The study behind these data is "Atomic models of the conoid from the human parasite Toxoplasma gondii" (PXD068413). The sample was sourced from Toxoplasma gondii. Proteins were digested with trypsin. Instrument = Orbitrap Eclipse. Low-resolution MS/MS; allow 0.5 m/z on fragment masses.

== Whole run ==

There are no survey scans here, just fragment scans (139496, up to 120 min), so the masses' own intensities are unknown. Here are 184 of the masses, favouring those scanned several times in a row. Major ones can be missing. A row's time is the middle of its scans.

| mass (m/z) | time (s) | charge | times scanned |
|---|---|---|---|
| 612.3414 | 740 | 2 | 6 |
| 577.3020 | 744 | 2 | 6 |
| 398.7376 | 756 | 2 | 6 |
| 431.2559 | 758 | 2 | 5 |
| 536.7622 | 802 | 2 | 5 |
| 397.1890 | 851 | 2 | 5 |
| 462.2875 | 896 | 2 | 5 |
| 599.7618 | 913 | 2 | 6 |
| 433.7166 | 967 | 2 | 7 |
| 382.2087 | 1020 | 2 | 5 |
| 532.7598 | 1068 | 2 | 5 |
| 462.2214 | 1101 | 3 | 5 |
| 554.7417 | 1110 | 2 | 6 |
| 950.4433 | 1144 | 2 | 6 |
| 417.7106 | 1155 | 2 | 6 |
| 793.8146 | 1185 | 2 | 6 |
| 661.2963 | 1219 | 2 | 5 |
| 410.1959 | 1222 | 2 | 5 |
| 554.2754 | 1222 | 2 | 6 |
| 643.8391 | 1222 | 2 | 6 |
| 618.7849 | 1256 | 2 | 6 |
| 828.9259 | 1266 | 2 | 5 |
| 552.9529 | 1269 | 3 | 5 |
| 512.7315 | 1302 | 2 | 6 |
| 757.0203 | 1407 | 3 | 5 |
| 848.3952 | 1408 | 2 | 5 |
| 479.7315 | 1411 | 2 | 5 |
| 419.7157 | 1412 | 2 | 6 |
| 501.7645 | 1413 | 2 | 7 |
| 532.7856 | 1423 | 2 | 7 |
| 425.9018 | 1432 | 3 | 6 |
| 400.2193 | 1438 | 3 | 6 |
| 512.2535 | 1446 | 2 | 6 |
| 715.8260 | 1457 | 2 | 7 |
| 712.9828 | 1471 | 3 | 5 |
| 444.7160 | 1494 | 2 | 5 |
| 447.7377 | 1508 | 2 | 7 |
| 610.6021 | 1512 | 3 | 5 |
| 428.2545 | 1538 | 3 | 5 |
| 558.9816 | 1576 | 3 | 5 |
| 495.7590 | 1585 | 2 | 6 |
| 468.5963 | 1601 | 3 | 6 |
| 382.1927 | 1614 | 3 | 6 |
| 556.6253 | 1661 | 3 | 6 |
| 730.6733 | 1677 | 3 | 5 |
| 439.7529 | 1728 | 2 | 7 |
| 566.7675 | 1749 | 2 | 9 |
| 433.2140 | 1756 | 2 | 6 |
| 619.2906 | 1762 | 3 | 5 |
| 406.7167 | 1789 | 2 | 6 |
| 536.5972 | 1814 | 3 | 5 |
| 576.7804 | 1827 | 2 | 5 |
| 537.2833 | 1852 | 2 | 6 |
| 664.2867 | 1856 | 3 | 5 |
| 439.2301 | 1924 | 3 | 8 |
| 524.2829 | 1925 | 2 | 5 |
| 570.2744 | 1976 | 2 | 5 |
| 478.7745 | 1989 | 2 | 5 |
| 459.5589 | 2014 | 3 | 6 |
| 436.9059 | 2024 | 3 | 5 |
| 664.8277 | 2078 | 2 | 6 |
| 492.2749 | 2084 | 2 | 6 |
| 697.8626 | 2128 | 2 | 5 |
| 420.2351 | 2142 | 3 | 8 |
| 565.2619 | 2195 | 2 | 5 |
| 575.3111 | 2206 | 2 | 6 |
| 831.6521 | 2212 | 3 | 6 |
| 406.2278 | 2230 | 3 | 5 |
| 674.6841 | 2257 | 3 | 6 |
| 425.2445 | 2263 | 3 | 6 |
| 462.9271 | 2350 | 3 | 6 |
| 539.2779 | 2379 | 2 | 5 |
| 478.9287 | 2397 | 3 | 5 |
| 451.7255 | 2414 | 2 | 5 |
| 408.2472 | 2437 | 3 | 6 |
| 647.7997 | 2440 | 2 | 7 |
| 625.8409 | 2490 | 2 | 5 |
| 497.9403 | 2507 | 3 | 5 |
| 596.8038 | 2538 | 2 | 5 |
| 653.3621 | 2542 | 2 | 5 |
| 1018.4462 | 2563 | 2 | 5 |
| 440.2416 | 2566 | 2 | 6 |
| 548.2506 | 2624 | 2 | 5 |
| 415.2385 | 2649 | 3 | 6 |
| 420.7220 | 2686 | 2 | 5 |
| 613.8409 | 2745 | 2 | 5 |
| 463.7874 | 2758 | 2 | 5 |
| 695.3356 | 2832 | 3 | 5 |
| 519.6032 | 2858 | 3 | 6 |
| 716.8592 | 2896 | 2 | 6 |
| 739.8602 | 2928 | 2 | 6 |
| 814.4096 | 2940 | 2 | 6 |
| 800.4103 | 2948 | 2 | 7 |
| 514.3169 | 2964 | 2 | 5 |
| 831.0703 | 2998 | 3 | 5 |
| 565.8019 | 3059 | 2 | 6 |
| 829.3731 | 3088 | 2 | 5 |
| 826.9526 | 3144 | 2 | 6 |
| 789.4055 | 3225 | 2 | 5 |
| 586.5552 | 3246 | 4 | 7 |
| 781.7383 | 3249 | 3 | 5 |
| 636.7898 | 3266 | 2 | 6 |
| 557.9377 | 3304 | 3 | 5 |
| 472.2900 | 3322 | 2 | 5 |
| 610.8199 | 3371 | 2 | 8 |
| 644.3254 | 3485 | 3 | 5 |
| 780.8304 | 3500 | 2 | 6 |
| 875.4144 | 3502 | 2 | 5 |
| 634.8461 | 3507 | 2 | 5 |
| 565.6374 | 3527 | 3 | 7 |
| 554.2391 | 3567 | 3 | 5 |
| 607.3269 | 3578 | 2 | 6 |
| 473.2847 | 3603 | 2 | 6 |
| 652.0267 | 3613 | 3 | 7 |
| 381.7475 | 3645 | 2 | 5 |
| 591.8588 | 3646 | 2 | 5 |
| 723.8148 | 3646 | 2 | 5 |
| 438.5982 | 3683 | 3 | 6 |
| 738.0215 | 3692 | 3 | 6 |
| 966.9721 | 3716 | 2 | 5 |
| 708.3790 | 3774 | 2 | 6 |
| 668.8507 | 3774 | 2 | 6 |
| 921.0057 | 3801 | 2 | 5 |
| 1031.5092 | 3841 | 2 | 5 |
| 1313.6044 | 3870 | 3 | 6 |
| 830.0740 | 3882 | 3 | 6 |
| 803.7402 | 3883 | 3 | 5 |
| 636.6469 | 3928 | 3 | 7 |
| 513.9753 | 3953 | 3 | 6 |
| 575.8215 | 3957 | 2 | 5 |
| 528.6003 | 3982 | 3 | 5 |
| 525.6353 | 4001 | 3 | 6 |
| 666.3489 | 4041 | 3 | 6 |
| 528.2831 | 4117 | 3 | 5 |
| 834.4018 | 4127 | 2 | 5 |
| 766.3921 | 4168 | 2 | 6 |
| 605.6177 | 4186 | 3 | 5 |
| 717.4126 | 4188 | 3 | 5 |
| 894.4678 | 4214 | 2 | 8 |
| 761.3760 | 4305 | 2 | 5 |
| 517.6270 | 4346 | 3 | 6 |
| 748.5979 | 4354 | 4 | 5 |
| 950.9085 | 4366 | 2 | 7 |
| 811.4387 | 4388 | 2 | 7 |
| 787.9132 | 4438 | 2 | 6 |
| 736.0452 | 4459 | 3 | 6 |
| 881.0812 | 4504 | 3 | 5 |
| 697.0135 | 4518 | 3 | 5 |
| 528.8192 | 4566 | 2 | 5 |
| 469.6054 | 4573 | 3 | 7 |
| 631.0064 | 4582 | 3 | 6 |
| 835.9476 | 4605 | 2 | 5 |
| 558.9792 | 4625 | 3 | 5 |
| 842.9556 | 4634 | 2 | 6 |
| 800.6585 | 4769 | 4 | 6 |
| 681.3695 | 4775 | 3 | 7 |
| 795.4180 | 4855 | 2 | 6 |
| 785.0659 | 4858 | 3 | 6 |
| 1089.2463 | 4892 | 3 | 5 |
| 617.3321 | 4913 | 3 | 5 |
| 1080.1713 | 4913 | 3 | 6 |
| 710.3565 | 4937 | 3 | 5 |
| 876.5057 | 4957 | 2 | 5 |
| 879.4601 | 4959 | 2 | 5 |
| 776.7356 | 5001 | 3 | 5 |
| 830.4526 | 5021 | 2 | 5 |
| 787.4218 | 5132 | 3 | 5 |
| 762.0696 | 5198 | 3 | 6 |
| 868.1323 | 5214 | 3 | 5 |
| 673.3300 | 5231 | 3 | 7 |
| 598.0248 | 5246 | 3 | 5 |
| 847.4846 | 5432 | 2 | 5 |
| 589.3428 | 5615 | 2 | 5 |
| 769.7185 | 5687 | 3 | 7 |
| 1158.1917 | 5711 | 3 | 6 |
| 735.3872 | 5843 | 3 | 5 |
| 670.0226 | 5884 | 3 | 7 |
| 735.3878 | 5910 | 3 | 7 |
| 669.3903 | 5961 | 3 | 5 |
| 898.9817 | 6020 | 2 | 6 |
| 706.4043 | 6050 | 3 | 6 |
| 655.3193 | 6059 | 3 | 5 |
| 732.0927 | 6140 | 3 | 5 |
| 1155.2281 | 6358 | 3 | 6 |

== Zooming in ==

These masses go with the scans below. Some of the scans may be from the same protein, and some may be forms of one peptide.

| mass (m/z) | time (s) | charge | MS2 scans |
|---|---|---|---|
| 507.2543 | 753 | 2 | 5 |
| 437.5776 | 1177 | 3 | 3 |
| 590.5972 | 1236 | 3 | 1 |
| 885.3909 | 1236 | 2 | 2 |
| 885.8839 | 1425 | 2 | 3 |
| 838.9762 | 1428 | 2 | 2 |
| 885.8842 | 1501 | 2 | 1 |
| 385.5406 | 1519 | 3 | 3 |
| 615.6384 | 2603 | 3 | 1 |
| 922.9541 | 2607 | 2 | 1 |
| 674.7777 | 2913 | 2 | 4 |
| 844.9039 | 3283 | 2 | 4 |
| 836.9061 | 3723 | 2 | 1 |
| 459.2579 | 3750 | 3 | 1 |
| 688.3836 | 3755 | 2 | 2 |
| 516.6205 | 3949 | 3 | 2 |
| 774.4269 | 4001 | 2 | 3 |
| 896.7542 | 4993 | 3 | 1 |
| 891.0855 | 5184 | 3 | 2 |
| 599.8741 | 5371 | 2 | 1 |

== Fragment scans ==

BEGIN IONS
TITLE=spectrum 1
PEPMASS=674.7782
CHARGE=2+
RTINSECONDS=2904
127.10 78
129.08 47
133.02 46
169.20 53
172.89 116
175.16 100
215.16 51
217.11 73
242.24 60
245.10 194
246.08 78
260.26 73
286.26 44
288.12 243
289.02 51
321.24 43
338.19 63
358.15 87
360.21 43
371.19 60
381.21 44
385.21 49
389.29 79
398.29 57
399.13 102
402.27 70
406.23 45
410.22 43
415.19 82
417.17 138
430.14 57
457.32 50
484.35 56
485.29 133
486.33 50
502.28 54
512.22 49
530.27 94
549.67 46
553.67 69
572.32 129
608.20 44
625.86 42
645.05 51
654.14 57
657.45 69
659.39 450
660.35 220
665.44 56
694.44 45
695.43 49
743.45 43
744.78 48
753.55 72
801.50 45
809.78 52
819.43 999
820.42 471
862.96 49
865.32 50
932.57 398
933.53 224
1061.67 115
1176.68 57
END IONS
Interpreted peaks: {"y1": 175.16, "y2": 338.19, "y3": 485.29, "y4": 572.32, "y5": 659.39, "y6": 819.43, "y6^2": 410.22, "y7": 932.57, "y8": 1061.67, "y9": 1176.68, "b3": 288.12, "b4": 417.17, "b5": 530.27, "b4-H2O": 399.13, "b5-H2O": 512.22, "a3": 260.26, "a5": 502.28, "y3 isotope": 486.33, "y5 isotope": 660.35, "y6 isotope": 820.42, "y7 isotope": 933.53}
First choice: GDDELC[Carbamidomethyl]SSFYR (prob. 99%)

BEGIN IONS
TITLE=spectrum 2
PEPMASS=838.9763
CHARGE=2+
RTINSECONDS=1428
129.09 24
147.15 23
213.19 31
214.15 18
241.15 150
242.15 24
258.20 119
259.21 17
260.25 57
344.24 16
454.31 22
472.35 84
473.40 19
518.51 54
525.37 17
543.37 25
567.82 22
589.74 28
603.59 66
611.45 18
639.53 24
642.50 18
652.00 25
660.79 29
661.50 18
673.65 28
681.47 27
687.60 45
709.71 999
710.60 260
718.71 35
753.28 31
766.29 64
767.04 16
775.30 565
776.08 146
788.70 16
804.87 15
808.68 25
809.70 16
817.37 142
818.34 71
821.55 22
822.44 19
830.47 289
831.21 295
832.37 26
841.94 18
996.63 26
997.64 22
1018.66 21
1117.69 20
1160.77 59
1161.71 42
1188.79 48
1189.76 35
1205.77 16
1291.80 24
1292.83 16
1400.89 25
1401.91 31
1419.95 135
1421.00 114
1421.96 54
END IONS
Interpreted peaks: {"y1": 147.15, "y2": 260.25, "y4": 472.35, "y5": 543.37, "y6": 642.50, "y10": 996.63, "y14": 1419.95, "b2": 258.20, "b6": 681.47, "b12": 1205.77, "b14^2": 709.71, "y1-H2O": 129.09, "y4-H2O": 454.31, "y14-H2O": 1401.91, "b2-NH3": 241.15, "b10-NH3": 1018.66, "b12-NH3": 1188.79, "b14-NH3": 1400.89, "a8": 821.55, "y4 isotope": 473.40, "b12-NH3 isotope": 1189.76, "y14 isotope": 1421.00}
First choice: TRPIGRPAGEVAPDLK (prob. 99%)

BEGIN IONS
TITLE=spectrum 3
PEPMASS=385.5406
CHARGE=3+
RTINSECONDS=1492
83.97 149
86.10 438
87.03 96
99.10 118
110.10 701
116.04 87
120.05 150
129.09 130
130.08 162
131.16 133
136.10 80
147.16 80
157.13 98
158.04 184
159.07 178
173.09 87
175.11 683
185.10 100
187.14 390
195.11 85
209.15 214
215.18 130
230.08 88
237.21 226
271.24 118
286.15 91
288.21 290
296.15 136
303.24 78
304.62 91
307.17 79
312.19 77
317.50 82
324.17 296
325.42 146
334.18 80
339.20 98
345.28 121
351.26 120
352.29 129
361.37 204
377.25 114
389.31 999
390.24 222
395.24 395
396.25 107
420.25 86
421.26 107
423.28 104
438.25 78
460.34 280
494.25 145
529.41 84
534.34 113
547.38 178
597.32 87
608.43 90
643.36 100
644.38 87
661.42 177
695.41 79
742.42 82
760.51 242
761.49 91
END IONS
Interpreted peaks: {"y1": 175.11, "y2": 288.21, "y3": 389.31, "y4": 460.34, "y5": 547.38, "y6": 661.42, "y7": 760.51, "b3": 395.24, "b4": 494.25, "b5": 608.43, "b5^2": 304.62, "b6": 695.41, "y1-H2O": 157.13, "y2-NH3": 271.24, "b3-H2O": 377.25, "L/I immonium": 86.10, "H immonium": 110.10, "y3 isotope": 390.24, "b3 isotope": 396.25, "y7 isotope": 761.49}
First choice: AWHVNSATLR (prob. 99%)

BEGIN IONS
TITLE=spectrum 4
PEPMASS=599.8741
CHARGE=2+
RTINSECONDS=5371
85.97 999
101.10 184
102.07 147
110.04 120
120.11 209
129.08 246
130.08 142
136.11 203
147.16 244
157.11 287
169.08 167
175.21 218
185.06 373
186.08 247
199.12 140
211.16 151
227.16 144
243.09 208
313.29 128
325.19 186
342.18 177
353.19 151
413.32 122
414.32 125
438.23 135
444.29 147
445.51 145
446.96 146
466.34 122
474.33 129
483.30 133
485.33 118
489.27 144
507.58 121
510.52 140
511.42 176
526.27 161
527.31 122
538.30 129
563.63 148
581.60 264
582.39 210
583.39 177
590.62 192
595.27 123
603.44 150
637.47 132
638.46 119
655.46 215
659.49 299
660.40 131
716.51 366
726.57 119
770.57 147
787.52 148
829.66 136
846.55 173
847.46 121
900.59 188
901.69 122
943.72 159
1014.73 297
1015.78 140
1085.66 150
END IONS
Interpreted peaks: {"y1": 147.16, "y4": 474.33, "y5": 603.44, "y6": 716.51, "y7": 829.66, "y8": 943.72, "y9": 1014.73, "y10": 1085.66, "b2": 185.06, "b5": 483.30, "y1-H2O": 129.08, "b4-NH3": 353.19, "b5-NH3": 466.34, "a2": 157.11, "a4": 342.18, "y9 isotope": 1015.78}
First choice: LAANLLELLTK (prob. 99%)

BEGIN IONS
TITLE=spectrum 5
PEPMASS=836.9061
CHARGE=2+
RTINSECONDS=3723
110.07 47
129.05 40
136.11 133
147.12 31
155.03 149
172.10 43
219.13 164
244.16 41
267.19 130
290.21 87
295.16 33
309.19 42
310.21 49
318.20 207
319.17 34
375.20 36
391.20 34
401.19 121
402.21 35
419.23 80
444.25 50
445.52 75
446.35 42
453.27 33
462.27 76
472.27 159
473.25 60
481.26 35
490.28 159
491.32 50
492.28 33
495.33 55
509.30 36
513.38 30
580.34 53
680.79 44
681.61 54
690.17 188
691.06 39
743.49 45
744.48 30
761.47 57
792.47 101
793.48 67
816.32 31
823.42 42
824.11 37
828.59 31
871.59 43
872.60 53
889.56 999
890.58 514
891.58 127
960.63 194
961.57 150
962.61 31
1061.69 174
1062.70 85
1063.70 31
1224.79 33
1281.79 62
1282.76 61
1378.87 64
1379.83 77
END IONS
Interpreted peaks: {"y1": 147.12, "y2": 310.21, "y4": 495.33, "y7": 792.47, "y8": 889.56, "y8^2": 445.52, "y9": 960.63, "y10": 1061.69, "y11": 1224.79, "y12": 1281.79, "y13": 1378.87, "y13^2": 690.17, "b2": 295.16, "y8-H2O": 871.59, "y8-NH3": 872.60, "b3-NH3": 375.20, "a2": 267.19, "y7 isotope": 793.48, "y8 isotope": 890.58, "y9 isotope": 961.57, "y10 isotope": 1062.70, "y12 isotope": 1282.76}
First choice: YMPGYTAPPSLNAYK (prob. 99%)

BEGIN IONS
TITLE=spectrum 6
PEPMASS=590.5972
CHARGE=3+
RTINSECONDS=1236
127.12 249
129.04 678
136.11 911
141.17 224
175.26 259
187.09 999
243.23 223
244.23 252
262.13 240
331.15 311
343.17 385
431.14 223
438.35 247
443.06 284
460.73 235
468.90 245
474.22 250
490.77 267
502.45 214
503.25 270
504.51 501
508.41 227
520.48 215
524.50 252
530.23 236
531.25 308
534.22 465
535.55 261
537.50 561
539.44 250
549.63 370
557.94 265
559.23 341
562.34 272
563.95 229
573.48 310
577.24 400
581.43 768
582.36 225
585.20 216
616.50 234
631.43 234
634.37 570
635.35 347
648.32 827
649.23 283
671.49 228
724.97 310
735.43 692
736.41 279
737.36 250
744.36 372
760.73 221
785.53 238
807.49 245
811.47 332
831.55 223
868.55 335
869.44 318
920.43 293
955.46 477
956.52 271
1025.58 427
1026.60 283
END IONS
Interpreted peaks: {"y5": 534.22, "y6": 648.32, "y7": 811.47, "y8": 868.55, "y9": 955.46, "y13^2": 634.37, "b3": 343.17, "b4": 503.25, "b7": 744.36, "y1-H2O": 129.04, "a2": 187.09, "Y immonium": 136.11, "y6 isotope": 649.23, "y9 isotope": 956.52}
First choice: TLQC[Carbamidomethyl]PSGASGYNGNESK (prob. 99%)

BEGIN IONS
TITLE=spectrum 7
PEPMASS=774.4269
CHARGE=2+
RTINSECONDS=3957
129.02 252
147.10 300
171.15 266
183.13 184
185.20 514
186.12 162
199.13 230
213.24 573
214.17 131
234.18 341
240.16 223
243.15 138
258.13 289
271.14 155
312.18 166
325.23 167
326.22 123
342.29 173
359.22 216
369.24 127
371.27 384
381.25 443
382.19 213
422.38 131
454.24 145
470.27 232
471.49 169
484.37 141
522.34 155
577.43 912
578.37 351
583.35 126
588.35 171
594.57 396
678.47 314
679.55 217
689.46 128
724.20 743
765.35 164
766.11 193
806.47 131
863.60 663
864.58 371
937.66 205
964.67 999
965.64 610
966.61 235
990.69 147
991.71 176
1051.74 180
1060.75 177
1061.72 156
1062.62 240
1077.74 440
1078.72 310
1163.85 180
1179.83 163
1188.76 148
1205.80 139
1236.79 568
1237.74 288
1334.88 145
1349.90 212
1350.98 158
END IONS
Interpreted peaks: {"y1": 147.10, "y3": 359.22, "y5": 588.35, "y8": 937.66, "y9": 1051.74, "y11": 1179.83, "y12": 1236.79, "y13": 1349.90, "y14^2": 724.20, "b2": 199.13, "b3": 312.18, "b4": 369.24, "y1-H2O": 129.02, "y3-NH3": 342.29, "y4-NH3": 470.27, "a2": 171.15, "a7": 583.35, "precursor-H2O^2": 765.35, "y12 isotope": 1237.74, "y13 isotope": 1350.98}
First choice: TPLGGANYSVTQLVK (prob. 99%)

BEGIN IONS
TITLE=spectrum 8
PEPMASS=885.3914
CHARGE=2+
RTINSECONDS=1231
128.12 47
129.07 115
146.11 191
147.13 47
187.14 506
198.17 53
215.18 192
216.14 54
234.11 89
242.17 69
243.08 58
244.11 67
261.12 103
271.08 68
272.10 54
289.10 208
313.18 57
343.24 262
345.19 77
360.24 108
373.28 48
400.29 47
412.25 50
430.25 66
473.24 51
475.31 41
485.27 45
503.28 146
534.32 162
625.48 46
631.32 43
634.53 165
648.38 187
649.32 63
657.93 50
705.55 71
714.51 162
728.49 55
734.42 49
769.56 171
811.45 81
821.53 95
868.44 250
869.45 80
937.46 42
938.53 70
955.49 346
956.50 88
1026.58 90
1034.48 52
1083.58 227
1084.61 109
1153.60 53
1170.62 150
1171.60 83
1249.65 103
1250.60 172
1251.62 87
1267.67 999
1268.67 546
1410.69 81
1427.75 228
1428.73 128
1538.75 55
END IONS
Same neutral mass as scan 6, in a different charge state and at about the same time. The peaks in common include scan 6's b3, b4, y5, y6, y7, y8, y9 and y13^2.
Interpreted peaks: {"y2": 234.11, "y5": 534.32, "y6": 648.38, "y7": 811.45, "y8": 868.44, "y9": 955.49, "y10": 1026.58, "y11": 1083.58, "y12": 1170.62, "y13": 1267.67, "y13^2": 634.53, "y14": 1427.75, "y14^2": 714.51, "b2": 215.18, "b3": 343.24, "b4": 503.28, "y3-H2O": 345.19, "y6-NH3": 631.32, "y9-H2O": 937.46, "y9-NH3": 938.53, "y12-NH3": 1153.60, "y13-H2O": 1249.65, "y13-NH3": 1250.60, "y13-H2O^2": 625.48, "y14-NH3": 1410.69, "y14-H2O^2": 705.55, "y15-NH3": 1538.75, "y15-H2O^2": 769.56, "b2-NH3": 198.17, "b4-H2O": 485.27, "a2": 187.14, "a4": 475.31, "y6 isotope": 649.32, "y8 isotope": 869.45, "y9 isotope": 956.50, "y11 isotope": 1084.61, "y12 isotope": 1171.60, "y13-NH3 isotope": 1251.62, "y13 isotope": 1268.67, "y14 isotope": 1428.73}
First choice: TLQC[Carbamidomethyl]PSGASGYNGNESK (prob. 99%)

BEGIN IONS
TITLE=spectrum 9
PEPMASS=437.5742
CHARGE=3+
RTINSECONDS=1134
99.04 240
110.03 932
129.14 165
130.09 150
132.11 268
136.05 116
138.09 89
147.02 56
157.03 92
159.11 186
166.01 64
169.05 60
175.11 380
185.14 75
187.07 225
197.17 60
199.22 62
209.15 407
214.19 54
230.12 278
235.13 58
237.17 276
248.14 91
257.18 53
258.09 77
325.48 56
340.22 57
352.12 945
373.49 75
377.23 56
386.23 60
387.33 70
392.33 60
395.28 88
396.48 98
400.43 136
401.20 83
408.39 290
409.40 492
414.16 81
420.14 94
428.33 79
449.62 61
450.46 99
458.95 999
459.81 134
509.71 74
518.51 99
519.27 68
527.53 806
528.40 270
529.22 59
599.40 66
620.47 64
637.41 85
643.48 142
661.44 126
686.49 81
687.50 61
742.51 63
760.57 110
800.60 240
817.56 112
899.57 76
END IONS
Against scan 3, the neutral mass is about 156.10 Da heavier. Shared peaks include that scan's b3 and y1. Shifted by that mass: scan 3's y6 to 817.56 (y7 here).
Interpreted peaks: {"y1": 175.11, "y7": 817.56, "y7^2": 409.40, "y8^2": 458.95, "y9^2": 527.53, "y10^2": 620.47, "y10^3": 414.16, "b2": 258.09, "b3": 395.28, "y1-H2O": 157.03, "y5-NH3": 599.40, "y7-H2O^2": 400.43, "y9-H2O^2": 518.51, "b3-H2O": 377.23, "a2": 230.12, "y6^2 or y9^3": 352.12, "H immonium": 110.03, "W immonium": 159.11}
First choice: AWHVNSATLRR (prob. 98%)

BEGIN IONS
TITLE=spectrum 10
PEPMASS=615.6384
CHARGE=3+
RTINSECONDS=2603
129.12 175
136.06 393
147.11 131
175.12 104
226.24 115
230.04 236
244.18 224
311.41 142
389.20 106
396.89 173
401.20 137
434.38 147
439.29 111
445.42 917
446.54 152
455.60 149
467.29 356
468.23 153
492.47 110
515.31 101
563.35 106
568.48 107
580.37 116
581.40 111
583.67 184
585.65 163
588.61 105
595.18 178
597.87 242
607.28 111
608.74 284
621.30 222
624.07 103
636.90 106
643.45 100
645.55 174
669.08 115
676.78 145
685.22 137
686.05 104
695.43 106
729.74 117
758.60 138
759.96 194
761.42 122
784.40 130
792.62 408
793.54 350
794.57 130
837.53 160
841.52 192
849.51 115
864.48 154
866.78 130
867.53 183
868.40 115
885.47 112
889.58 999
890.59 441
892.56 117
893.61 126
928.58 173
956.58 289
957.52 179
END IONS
Relative to scan 5, this peptide measures about 172.10 Da heavier. The peaks in common include that scan's y1, y7, y8 and y8^2. Moved by the same mass: that scan's b2 to 467.29 (b3 here).
Interpreted peaks: {"y1": 147.11, "y6": 695.43, "y7": 792.62, "y8": 889.58, "y8^2": 445.42, "b3": 467.29, "b5": 621.30, "b5^2": 311.41, "b6": 784.40, "b7": 885.47, "b8": 956.58, "b7-H2O": 867.53, "a3": 439.29, "y1-H2O or a1": 129.12, "Y immonium": 136.06, "b3 isotope": 468.23, "b7-H2O isotope": 868.40, "y8 isotope": 890.59, "b8 isotope": 957.52}
First choice: RYM[Oxidation]PGYTAPPSLNAYK (prob. 99%)

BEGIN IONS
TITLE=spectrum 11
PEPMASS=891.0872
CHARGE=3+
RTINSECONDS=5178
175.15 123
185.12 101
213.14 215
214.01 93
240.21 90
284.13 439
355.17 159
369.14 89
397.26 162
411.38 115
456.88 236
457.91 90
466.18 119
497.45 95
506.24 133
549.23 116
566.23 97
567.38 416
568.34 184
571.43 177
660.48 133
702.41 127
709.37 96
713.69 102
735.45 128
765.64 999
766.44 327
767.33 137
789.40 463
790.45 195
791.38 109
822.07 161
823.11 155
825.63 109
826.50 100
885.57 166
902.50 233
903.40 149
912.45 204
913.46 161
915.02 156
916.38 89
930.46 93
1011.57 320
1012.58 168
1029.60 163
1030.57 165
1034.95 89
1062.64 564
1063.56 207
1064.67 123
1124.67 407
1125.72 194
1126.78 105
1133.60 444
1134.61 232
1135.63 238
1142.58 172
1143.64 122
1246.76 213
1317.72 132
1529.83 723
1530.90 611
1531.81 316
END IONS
Interpreted peaks: {"y1": 175.15, "y3": 411.38, "y4": 571.43, "y5": 702.41, "y6": 789.40, "y7": 902.50, "y8": 1062.64, "y9": 1133.60, "y10": 1246.76, "y11": 1317.72, "y13": 1529.83, "y13^2": 765.64, "y14^2": 822.07, "y16^2": 915.02, "b3": 355.17, "b8": 930.46, "b9": 1029.60, "b10": 1142.58, "b13^2": 713.69, "b8-H2O": 912.45, "b9-H2O": 1011.57, "b10-H2O": 1124.67, "y9^2 or b5-NH3": 567.38, "y6 isotope": 790.45, "y7 isotope": 903.40, "y8 isotope": 1063.56, "b10-H2O isotope": 1125.72, "y9 isotope": 1134.61, "b10 isotope": 1143.64, "y13 isotope": 1530.90}
First choice: QPEQTC[Carbamidomethyl]VSVIPDALAC[Carbamidomethyl]LSMC[Carbamidomethyl]HVR (prob. 99%)

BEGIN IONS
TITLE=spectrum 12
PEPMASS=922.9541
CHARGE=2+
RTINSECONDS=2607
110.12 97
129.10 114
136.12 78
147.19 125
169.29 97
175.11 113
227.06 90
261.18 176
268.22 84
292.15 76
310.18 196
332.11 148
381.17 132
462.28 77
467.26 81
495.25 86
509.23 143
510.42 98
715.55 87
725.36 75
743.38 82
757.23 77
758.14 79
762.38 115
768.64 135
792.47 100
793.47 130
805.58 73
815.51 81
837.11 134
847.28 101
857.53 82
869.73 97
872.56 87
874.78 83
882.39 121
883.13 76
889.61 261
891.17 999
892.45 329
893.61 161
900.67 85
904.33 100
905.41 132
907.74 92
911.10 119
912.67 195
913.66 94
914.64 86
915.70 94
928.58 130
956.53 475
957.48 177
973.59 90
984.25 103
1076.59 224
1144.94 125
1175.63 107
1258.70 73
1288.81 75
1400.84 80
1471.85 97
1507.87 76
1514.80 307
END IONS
The same neutral mass as scan 10, at another charge and at about the same time. Shared peaks include scan 10's b3, b8, y1, y7 and y8.
Interpreted peaks: {"y1": 147.19, "y2": 310.18, "y3": 381.17, "y4": 495.25, "y7": 792.47, "y8": 889.61, "b3": 467.26, "b8": 956.53, "b14^2": 768.64, "y8-NH3": 872.56, "a7": 857.53, "a1 or y1-H2O": 129.10, "Y immonium": 136.12, "b8 isotope": 957.48}
First choice: RYM[Oxidation]PGYTAPPSLNAYK (prob. 90%)

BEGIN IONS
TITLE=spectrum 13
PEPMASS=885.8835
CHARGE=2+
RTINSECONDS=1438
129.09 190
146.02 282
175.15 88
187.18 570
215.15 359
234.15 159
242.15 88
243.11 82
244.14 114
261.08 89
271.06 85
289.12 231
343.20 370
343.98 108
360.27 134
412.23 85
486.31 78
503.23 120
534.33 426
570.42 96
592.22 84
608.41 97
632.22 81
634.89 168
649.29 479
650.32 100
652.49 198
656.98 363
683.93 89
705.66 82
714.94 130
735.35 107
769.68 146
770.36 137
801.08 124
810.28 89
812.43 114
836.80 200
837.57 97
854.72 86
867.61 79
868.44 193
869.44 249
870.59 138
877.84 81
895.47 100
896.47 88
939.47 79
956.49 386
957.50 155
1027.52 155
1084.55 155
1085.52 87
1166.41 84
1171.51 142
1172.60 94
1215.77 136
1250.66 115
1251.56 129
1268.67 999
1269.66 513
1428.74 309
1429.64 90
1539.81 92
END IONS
Compared with scan 6, the neutral mass is about 0.98 Da heavier. Recurring here: scan 6's b3, b4 and y5.
Interpreted peaks: {"y2": 234.15, "y5": 534.33, "y6": 649.29, "y7": 812.43, "y8": 869.44, "y9": 956.49, "y10": 1027.52, "y11": 1084.55, "y12": 1171.51, "y13": 1268.67, "y13^2": 634.89, "y14": 1428.74, "y14^2": 714.94, "b2": 215.15, "b3": 343.20, "b4": 503.23, "y1-H2O": 129.09, "y9-NH3": 939.47, "y13-H2O": 1250.66, "y13-NH3": 1251.56, "b4-NH3": 486.31, "a2": 187.18, "y6 isotope": 650.32, "y8 isotope": 870.59, "y9 isotope": 957.50, "y11 isotope": 1085.52, "y12 isotope": 1172.60, "y13 isotope": 1269.66, "y14 isotope": 1429.64}
First choice: TLQC[Carbamidomethyl]PSGASGYN[Deamidated]GNESK (prob. 98%)

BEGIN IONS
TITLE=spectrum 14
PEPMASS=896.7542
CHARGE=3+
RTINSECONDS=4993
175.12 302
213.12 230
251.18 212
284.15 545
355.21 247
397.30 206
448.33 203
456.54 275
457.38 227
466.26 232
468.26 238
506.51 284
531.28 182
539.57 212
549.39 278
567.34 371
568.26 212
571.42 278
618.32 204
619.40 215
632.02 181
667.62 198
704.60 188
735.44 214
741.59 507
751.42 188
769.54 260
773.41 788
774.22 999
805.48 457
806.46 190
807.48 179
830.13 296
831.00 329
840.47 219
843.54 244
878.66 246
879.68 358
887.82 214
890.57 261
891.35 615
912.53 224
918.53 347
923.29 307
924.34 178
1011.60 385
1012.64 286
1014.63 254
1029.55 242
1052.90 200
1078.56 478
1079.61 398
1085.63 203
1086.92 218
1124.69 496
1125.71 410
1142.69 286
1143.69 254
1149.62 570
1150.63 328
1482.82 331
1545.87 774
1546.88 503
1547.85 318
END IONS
Interpreted peaks: {"y1": 175.12, "y4": 571.42, "y6": 805.48, "y7": 918.53, "y8": 1078.56, "y9": 1149.62, "y10^2": 632.02, "y11^2": 667.62, "y13": 1545.87, "y13^2": 773.41, "y14^2": 830.13, "y15^2": 879.68, "y16^2": 923.29, "y18^2": 1052.90, "b3": 355.21, "b7": 843.54, "b9": 1029.55, "b10": 1142.69, "b4-NH3": 466.26, "b5-NH3": 567.34, "b8-H2O": 912.53, "b9-H2O": 1011.60, "b13-H2O^2": 704.60, "precursor-H2O^3": 890.57, "y6 isotope": 806.46, "b9-H2O isotope": 1012.64, "y8 isotope": 1079.61, "b10 isotope": 1143.69, "y9 isotope": 1150.63, "y13 isotope": 1546.88}
First choice: QPEQTC[Carbamidomethyl]VSVIPDALAC[Carbamidomethyl]LSM[Oxidation]C[Carbamidomethyl]HVR via the M+1 peak (prob. 99%)

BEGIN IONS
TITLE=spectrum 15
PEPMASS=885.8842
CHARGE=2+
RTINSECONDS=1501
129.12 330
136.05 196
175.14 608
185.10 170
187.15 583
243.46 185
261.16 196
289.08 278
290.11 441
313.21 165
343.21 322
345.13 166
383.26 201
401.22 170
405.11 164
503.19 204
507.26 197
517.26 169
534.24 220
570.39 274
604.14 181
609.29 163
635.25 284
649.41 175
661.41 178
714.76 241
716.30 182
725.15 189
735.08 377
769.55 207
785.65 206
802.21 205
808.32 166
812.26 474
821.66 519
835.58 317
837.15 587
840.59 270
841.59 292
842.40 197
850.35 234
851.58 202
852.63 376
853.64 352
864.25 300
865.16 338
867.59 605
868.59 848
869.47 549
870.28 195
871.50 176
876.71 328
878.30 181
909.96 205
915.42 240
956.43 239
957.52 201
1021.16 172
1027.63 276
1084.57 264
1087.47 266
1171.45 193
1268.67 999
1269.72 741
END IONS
The same precursor as scan 13. Shared peaks include scan 13's y6, y7, y8, y9, y10, y11, y12 and y13.
Interpreted peaks: {"y5": 534.24, "y6": 649.41, "y7": 812.26, "y8": 869.47, "y9": 956.43, "y10": 1027.63, "y11": 1084.57, "y12": 1171.45, "y13": 1268.67, "y16^2": 835.58, "b3": 343.21, "b4": 503.19, "y1-H2O": 129.12, "y5-NH3": 517.26, "a2": 187.15, "a7": 716.30, "precursor-H2O^2": 876.71, "Y immonium": 136.05, "y8 isotope": 870.28, "y13 isotope": 1269.72}
First choice: TLQC[Carbamidomethyl]PSGASGYN[Deamidated]GNESK (prob. 98%)

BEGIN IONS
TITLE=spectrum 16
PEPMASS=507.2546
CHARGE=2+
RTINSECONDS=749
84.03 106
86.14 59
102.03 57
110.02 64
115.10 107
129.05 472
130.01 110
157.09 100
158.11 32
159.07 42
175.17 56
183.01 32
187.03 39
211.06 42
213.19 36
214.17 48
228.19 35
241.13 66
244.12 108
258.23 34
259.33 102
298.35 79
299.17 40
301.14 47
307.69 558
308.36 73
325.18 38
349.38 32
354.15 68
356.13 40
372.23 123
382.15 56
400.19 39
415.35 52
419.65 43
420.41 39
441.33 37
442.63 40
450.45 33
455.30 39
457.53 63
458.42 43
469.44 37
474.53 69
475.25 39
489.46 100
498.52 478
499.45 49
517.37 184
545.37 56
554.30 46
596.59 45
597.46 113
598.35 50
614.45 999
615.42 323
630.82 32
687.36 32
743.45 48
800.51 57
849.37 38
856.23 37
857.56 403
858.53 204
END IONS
Interpreted peaks: {"y1": 175.17, "y3": 349.38, "y5": 517.37, "y5^2": 259.33, "y6": 614.45, "y6^2": 307.69, "y7": 743.45, "y8": 800.51, "y9": 857.56, "b2": 157.09, "b3": 214.17, "b5": 400.19, "y2-H2O": 244.12, "y6-NH3": 597.46, "a2": 129.05, "y7^2 or a5": 372.23, "precursor-H2O^2": 498.52, "y6-NH3 isotope": 598.35, "y6 isotope": 615.42, "y9 isotope": 858.53}
First choice: GVGGEPPASSR (prob. 99%)

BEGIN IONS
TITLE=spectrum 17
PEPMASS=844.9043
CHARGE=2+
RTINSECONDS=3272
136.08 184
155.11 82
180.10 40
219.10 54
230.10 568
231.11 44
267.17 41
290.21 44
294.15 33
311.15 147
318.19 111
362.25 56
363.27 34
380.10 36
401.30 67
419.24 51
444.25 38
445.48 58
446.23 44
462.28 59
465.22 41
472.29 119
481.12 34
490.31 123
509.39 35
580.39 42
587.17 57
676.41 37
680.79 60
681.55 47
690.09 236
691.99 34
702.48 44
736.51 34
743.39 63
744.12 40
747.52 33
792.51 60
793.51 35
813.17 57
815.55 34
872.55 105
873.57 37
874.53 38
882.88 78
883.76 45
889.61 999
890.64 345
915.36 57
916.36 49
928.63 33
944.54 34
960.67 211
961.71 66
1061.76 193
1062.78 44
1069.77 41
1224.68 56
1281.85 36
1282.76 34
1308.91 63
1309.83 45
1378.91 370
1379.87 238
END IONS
Against scan 5, the neutral mass is about 16.00 Da heavier. The peaks in common include that scan's y8, y8^2, y9, y10, y11, y12, y13 and y13^2. Moved by the same mass: that scan's b2 to 311.15.
Interpreted peaks: {"y7": 792.51, "y8": 889.61, "y8^2": 445.48, "y9": 960.67, "y9^2": 481.12, "y10": 1061.76, "y11": 1224.68, "y12": 1281.85, "y13": 1378.91, "y13^2": 690.09, "b2": 311.15, "b4": 465.22, "b12": 1308.91, "y8-NH3": 872.55, "y7 isotope": 793.51, "y8-NH3 isotope": 873.57, "y8 isotope": 890.64, "y9 isotope": 961.71, "y10 isotope": 1062.78, "y12 isotope": 1282.76, "b12 isotope": 1309.83}
First choice: YM[Oxidation]PGYTAPPSLNAYK (prob. 99%)

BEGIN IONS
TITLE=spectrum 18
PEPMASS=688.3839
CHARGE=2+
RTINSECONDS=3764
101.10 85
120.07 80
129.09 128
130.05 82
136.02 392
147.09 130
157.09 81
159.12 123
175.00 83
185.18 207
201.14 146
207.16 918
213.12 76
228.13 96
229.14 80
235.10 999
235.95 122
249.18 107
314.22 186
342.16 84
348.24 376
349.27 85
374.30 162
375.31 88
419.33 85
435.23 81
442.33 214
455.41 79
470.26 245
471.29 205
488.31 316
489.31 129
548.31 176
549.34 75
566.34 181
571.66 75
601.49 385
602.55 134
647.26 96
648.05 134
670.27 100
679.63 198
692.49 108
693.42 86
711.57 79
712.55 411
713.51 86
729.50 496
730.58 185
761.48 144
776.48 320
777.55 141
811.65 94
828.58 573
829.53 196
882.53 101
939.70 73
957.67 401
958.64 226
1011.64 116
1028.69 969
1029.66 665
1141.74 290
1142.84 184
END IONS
Interpreted peaks: {"y1": 147.09, "y3": 374.30, "y4": 488.31, "y5": 601.49, "y6": 729.50, "y7": 828.58, "y8": 957.67, "y9": 1028.69, "y10": 1141.74, "y10^2": 571.66, "b2": 235.10, "b3": 348.24, "b4": 419.33, "b5": 548.31, "y1-H2O": 129.09, "y6-H2O": 711.57, "y8-H2O": 939.70, "y9-NH3": 1011.64, "a2": 207.16, "y4-H2O or y8-H2O^2": 470.26, "precursor-H2O^2": 679.63, "Y immonium": 136.02, "y4 isotope": 489.31, "b5 isotope": 549.34, "y5 isotope": 602.55, "y6 isotope": 730.58, "y7 isotope": 829.53, "y8 isotope": 958.64, "y9 isotope": 1029.66, "y10 isotope": 1142.84}
First choice: AYIAEVQLNNLK (prob. 99%)

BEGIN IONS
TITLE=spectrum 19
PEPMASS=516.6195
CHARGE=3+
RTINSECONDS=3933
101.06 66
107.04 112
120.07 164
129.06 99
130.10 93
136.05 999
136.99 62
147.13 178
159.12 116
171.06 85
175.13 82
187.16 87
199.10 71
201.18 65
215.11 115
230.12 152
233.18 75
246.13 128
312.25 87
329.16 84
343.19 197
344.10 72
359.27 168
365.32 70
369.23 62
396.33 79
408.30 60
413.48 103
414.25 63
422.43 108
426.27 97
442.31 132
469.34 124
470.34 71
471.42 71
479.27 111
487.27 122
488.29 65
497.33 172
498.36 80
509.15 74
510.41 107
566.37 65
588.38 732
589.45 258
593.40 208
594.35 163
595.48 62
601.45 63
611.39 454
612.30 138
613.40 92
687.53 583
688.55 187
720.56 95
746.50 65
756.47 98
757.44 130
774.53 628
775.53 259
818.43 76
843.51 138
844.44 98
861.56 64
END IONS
The same neutral mass as scan 7, at another charge and at about the same time. Recurring here: scan 7's b2, b3, b4, y1, y3 and y5.
Interpreted peaks: {"y1": 147.13, "y2": 246.13, "y3": 359.27, "y4": 487.27, "y5": 588.38, "y6": 687.53, "y7": 774.53, "b2": 199.10, "b3": 312.25, "b4": 369.23, "b5": 426.27, "b6": 497.33, "b7": 611.39, "b9": 861.56, "b5-H2O": 408.30, "b6-H2O": 479.27, "b9-H2O^2": 422.43, "y7-H2O or b8-H2O": 756.47, "Y immonium": 136.05, "y5 isotope": 589.45, "b7 isotope": 612.30, "y6 isotope": 688.55, "y7 isotope": 775.53}
First choice: TPLGGANYSVTQLVK (prob. 99%)

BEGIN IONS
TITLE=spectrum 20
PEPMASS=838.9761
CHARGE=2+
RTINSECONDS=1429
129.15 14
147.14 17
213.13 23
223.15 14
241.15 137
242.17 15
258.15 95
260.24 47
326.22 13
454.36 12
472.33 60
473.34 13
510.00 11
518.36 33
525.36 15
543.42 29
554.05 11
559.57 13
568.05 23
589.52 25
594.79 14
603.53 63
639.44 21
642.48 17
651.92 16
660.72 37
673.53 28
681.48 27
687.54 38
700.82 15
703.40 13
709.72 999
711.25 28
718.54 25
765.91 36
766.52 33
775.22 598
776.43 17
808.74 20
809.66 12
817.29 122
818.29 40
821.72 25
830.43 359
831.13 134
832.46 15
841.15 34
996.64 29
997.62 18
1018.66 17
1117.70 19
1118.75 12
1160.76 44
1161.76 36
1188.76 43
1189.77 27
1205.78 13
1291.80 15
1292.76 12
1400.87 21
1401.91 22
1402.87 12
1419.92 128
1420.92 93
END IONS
The same precursor as scan 2 and at about the same time. Shared peaks include scan 2's b14^2, y1, y2, y4, y5, y6, y10 and y14.
Interpreted peaks: {"y1": 147.14, "y2": 260.24, "y4": 472.33, "y5": 543.42, "y6": 642.48, "y10": 996.64, "y14": 1419.92, "b2": 258.15, "b6": 681.48, "b10^2": 518.36, "b12": 1205.78, "b12^2": 603.53, "b14^2": 709.72, "y14-H2O": 1401.91, "b2-NH3": 241.15, "b12-NH3": 1188.76, "b14-NH3": 1400.87, "precursor-H2O^2": 830.43, "y4 isotope": 473.34, "y10 isotope": 997.62, "b12-NH3 isotope": 1189.77, "y14 isotope": 1420.92}
First choice: TRPIGRPAGEVAPDLK (prob. 99%)

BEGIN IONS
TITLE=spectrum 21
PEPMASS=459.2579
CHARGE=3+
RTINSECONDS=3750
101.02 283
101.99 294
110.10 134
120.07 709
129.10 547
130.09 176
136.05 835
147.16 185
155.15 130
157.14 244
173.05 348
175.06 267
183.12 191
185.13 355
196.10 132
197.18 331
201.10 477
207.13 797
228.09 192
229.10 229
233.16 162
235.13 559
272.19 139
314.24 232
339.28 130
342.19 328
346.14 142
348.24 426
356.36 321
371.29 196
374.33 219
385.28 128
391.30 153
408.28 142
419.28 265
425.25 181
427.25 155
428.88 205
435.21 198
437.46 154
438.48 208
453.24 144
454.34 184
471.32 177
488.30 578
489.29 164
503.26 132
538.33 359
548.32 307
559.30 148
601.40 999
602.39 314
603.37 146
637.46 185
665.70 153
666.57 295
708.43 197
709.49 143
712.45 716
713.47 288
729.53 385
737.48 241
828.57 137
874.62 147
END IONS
The same neutral mass as scan 18, at another charge and at about the same time. The peaks in common include scan 18's b4, b5, y1, y3, y4, y5, y6 and y7.
Interpreted peaks: {"y1": 147.16, "y3": 374.33, "y4": 488.30, "y5": 601.40, "y6": 729.53, "y7": 828.57, "b2": 235.13, "b3": 348.24, "b4": 419.28, "b5": 548.32, "y1-H2O": 129.10, "y4-NH3": 471.32, "a2": 207.13, "a4": 391.30, "Y immonium": 136.05, "y4 isotope": 489.29, "y5 isotope": 602.39}
First choice: AYIAEVQLNNLK (prob. 99%)

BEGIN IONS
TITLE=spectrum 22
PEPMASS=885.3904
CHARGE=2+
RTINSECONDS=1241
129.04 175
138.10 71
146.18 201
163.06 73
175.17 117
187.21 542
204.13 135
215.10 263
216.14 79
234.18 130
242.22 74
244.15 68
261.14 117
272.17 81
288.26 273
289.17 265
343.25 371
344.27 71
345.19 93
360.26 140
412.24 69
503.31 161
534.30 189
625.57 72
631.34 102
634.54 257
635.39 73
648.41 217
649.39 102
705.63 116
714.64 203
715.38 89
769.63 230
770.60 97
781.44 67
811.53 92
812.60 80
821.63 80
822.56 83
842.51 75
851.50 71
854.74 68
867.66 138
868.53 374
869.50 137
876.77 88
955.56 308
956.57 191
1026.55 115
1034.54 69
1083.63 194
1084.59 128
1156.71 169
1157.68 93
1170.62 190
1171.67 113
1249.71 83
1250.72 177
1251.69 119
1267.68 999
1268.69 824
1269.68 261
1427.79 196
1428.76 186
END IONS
The same precursor as scan 8 and at about the same time. Recurring here: scan 8's y9, y10, y11, y12, y13, y13^2, y14 and y14^2.
Interpreted peaks: {"y2": 234.18, "y5": 534.30, "y6": 648.41, "y7": 811.53, "y8": 868.53, "y9": 955.56, "y10": 1026.55, "y11": 1083.63, "y12": 1170.62, "y13": 1267.68, "y13^2": 634.54, "y14": 1427.79, "y14^2": 714.64, "b2": 215.10, "b3": 343.25, "b4": 503.31, "y3-H2O": 345.19, "y6-NH3": 631.34, "y8-NH3": 851.50, "y13-H2O": 1249.71, "y13-NH3": 1250.72, "y13-H2O^2": 625.57, "a2": 187.21, "precursor-H2O^2": 876.77, "y6 isotope": 649.39, "y8 isotope": 869.50, "y9 isotope": 956.57, "y11 isotope": 1084.59, "y12 isotope": 1171.67, "y13-NH3 isotope": 1251.69, "y13 isotope": 1268.69, "y14 isotope": 1428.76}
First choice: TLQC[Carbamidomethyl]PSGASGYNGNESK (prob. 99%)

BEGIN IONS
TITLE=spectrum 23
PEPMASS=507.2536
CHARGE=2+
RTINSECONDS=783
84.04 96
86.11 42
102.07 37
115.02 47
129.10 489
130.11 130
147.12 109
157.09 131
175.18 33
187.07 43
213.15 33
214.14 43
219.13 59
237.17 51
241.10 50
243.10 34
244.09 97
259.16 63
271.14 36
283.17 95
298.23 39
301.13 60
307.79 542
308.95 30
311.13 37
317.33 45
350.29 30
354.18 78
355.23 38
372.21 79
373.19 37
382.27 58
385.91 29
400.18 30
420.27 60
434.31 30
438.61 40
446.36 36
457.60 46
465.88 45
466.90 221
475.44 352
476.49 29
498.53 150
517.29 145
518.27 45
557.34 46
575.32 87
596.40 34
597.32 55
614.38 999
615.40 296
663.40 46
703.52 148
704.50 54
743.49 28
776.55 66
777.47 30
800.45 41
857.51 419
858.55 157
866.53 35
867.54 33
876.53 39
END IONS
The same precursor as scan 16. Recurring here: that scan's y1, y5, y5^2, y6, y6^2, y7, y8 and y9.
Interpreted peaks: {"y1": 175.18, "y4": 420.27, "y5": 517.29, "y5^2": 259.16, "y6": 614.38, "y6^2": 307.79, "y7": 743.49, "y8": 800.45, "y9": 857.51, "b2": 157.09, "b3": 214.14, "b4": 271.14, "b5": 400.18, "y2-H2O": 244.09, "y6-H2O": 596.40, "y6-NH3": 597.32, "b5-H2O": 382.27, "a2": 129.10, "a4": 243.10, "precursor-H2O^2": 498.53, "y5 isotope": 518.27, "y6 isotope": 615.40, "y9 isotope": 858.55}
First choice: GVGGEPPASSR (prob. 99%)

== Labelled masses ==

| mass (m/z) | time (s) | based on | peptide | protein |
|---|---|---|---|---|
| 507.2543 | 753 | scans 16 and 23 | GVGGEPPASSR | Uncharacterized protein (A0A7J6KCR2) |
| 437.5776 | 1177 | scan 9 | AWHVNSATLRR | Uncharacterized protein (A0A7J6KCR2) |
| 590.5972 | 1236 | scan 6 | TLQC[Carbamidomethyl]PSGASGYNGNESK | Uncharacterized protein (A0A7J6KCR2) |
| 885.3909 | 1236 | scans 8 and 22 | TLQC[Carbamidomethyl]PSGASGYNGNESK | Uncharacterized protein (A0A7J6KCR2) |
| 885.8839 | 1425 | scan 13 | TLQC[Carbamidomethyl]PSGASGYN[Deamidated]GNESK | Uncharacterized protein (A0A7J6KCR2) |
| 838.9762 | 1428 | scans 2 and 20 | TRPIGRPAGEVAPDLK | Uncharacterized protein (A0A7J6KCR2) |
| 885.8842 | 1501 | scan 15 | TLQC[Carbamidomethyl]PSGASGYN[Deamidated]GNESK | Uncharacterized protein (A0A7J6KCR2) |
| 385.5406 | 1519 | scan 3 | AWHVNSATLR | Uncharacterized protein (A0A7J6KCR2) |
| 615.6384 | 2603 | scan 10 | RYM[Oxidation]PGYTAPPSLNAYK | Uncharacterized protein (A0A7J6KCR2) |
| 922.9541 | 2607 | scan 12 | RYM[Oxidation]PGYTAPPSLNAYK | Uncharacterized protein (A0A7J6KCR2) |
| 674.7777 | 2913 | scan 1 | GDDELC[Carbamidomethyl]SSFYR | Uncharacterized protein (A0A7J6KCR2) |
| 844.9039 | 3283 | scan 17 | YM[Oxidation]PGYTAPPSLNAYK | Uncharacterized protein (A0A7J6KCR2) |
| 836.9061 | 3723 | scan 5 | YMPGYTAPPSLNAYK | Uncharacterized protein (A0A7J6KCR2) |
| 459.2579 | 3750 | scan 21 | AYIAEVQLNNLK | Uncharacterized protein (A0A7J6KCR2) |
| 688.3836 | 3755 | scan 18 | AYIAEVQLNNLK | Uncharacterized protein (A0A7J6KCR2) |
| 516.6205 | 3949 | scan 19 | TPLGGANYSVTQLVK | Uncharacterized protein (A0A7J6KCR2) |
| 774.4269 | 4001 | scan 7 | TPLGGANYSVTQLVK | Uncharacterized protein (A0A7J6KCR2) |
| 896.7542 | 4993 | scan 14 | QPEQTC[Carbamidomethyl]VSVIPDALAC[Carbamidomethyl]LSM[Oxidation]C[Carbamidomethyl]HVR via the M+1 peak | Uncharacterized protein (A0A7J6KCR2) |
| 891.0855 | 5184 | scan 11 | QPEQTC[Carbamidomethyl]VSVIPDALAC[Carbamidomethyl]LSMC[Carbamidomethyl]HVR | Uncharacterized protein (A0A7J6KCR2) |
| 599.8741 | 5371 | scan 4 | LAANLLELLTK | Uncharacterized protein (A0A7J6KCR2) |

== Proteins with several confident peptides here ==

- Scans 1, 2, 3, 4, 5, 6, 7, 8, 9, 10, 11, 12, 13, 14, 15, 16, 17, 18, 19, 20, 21, 22 and 23: 12 peptides of Uncharacterized protein (TGRH88_015760, A0A7J6KCR2). These scans cover residues 5-15, 23-33, 38-64, 87-98, 104-152 and 166-198 of its 783 residues.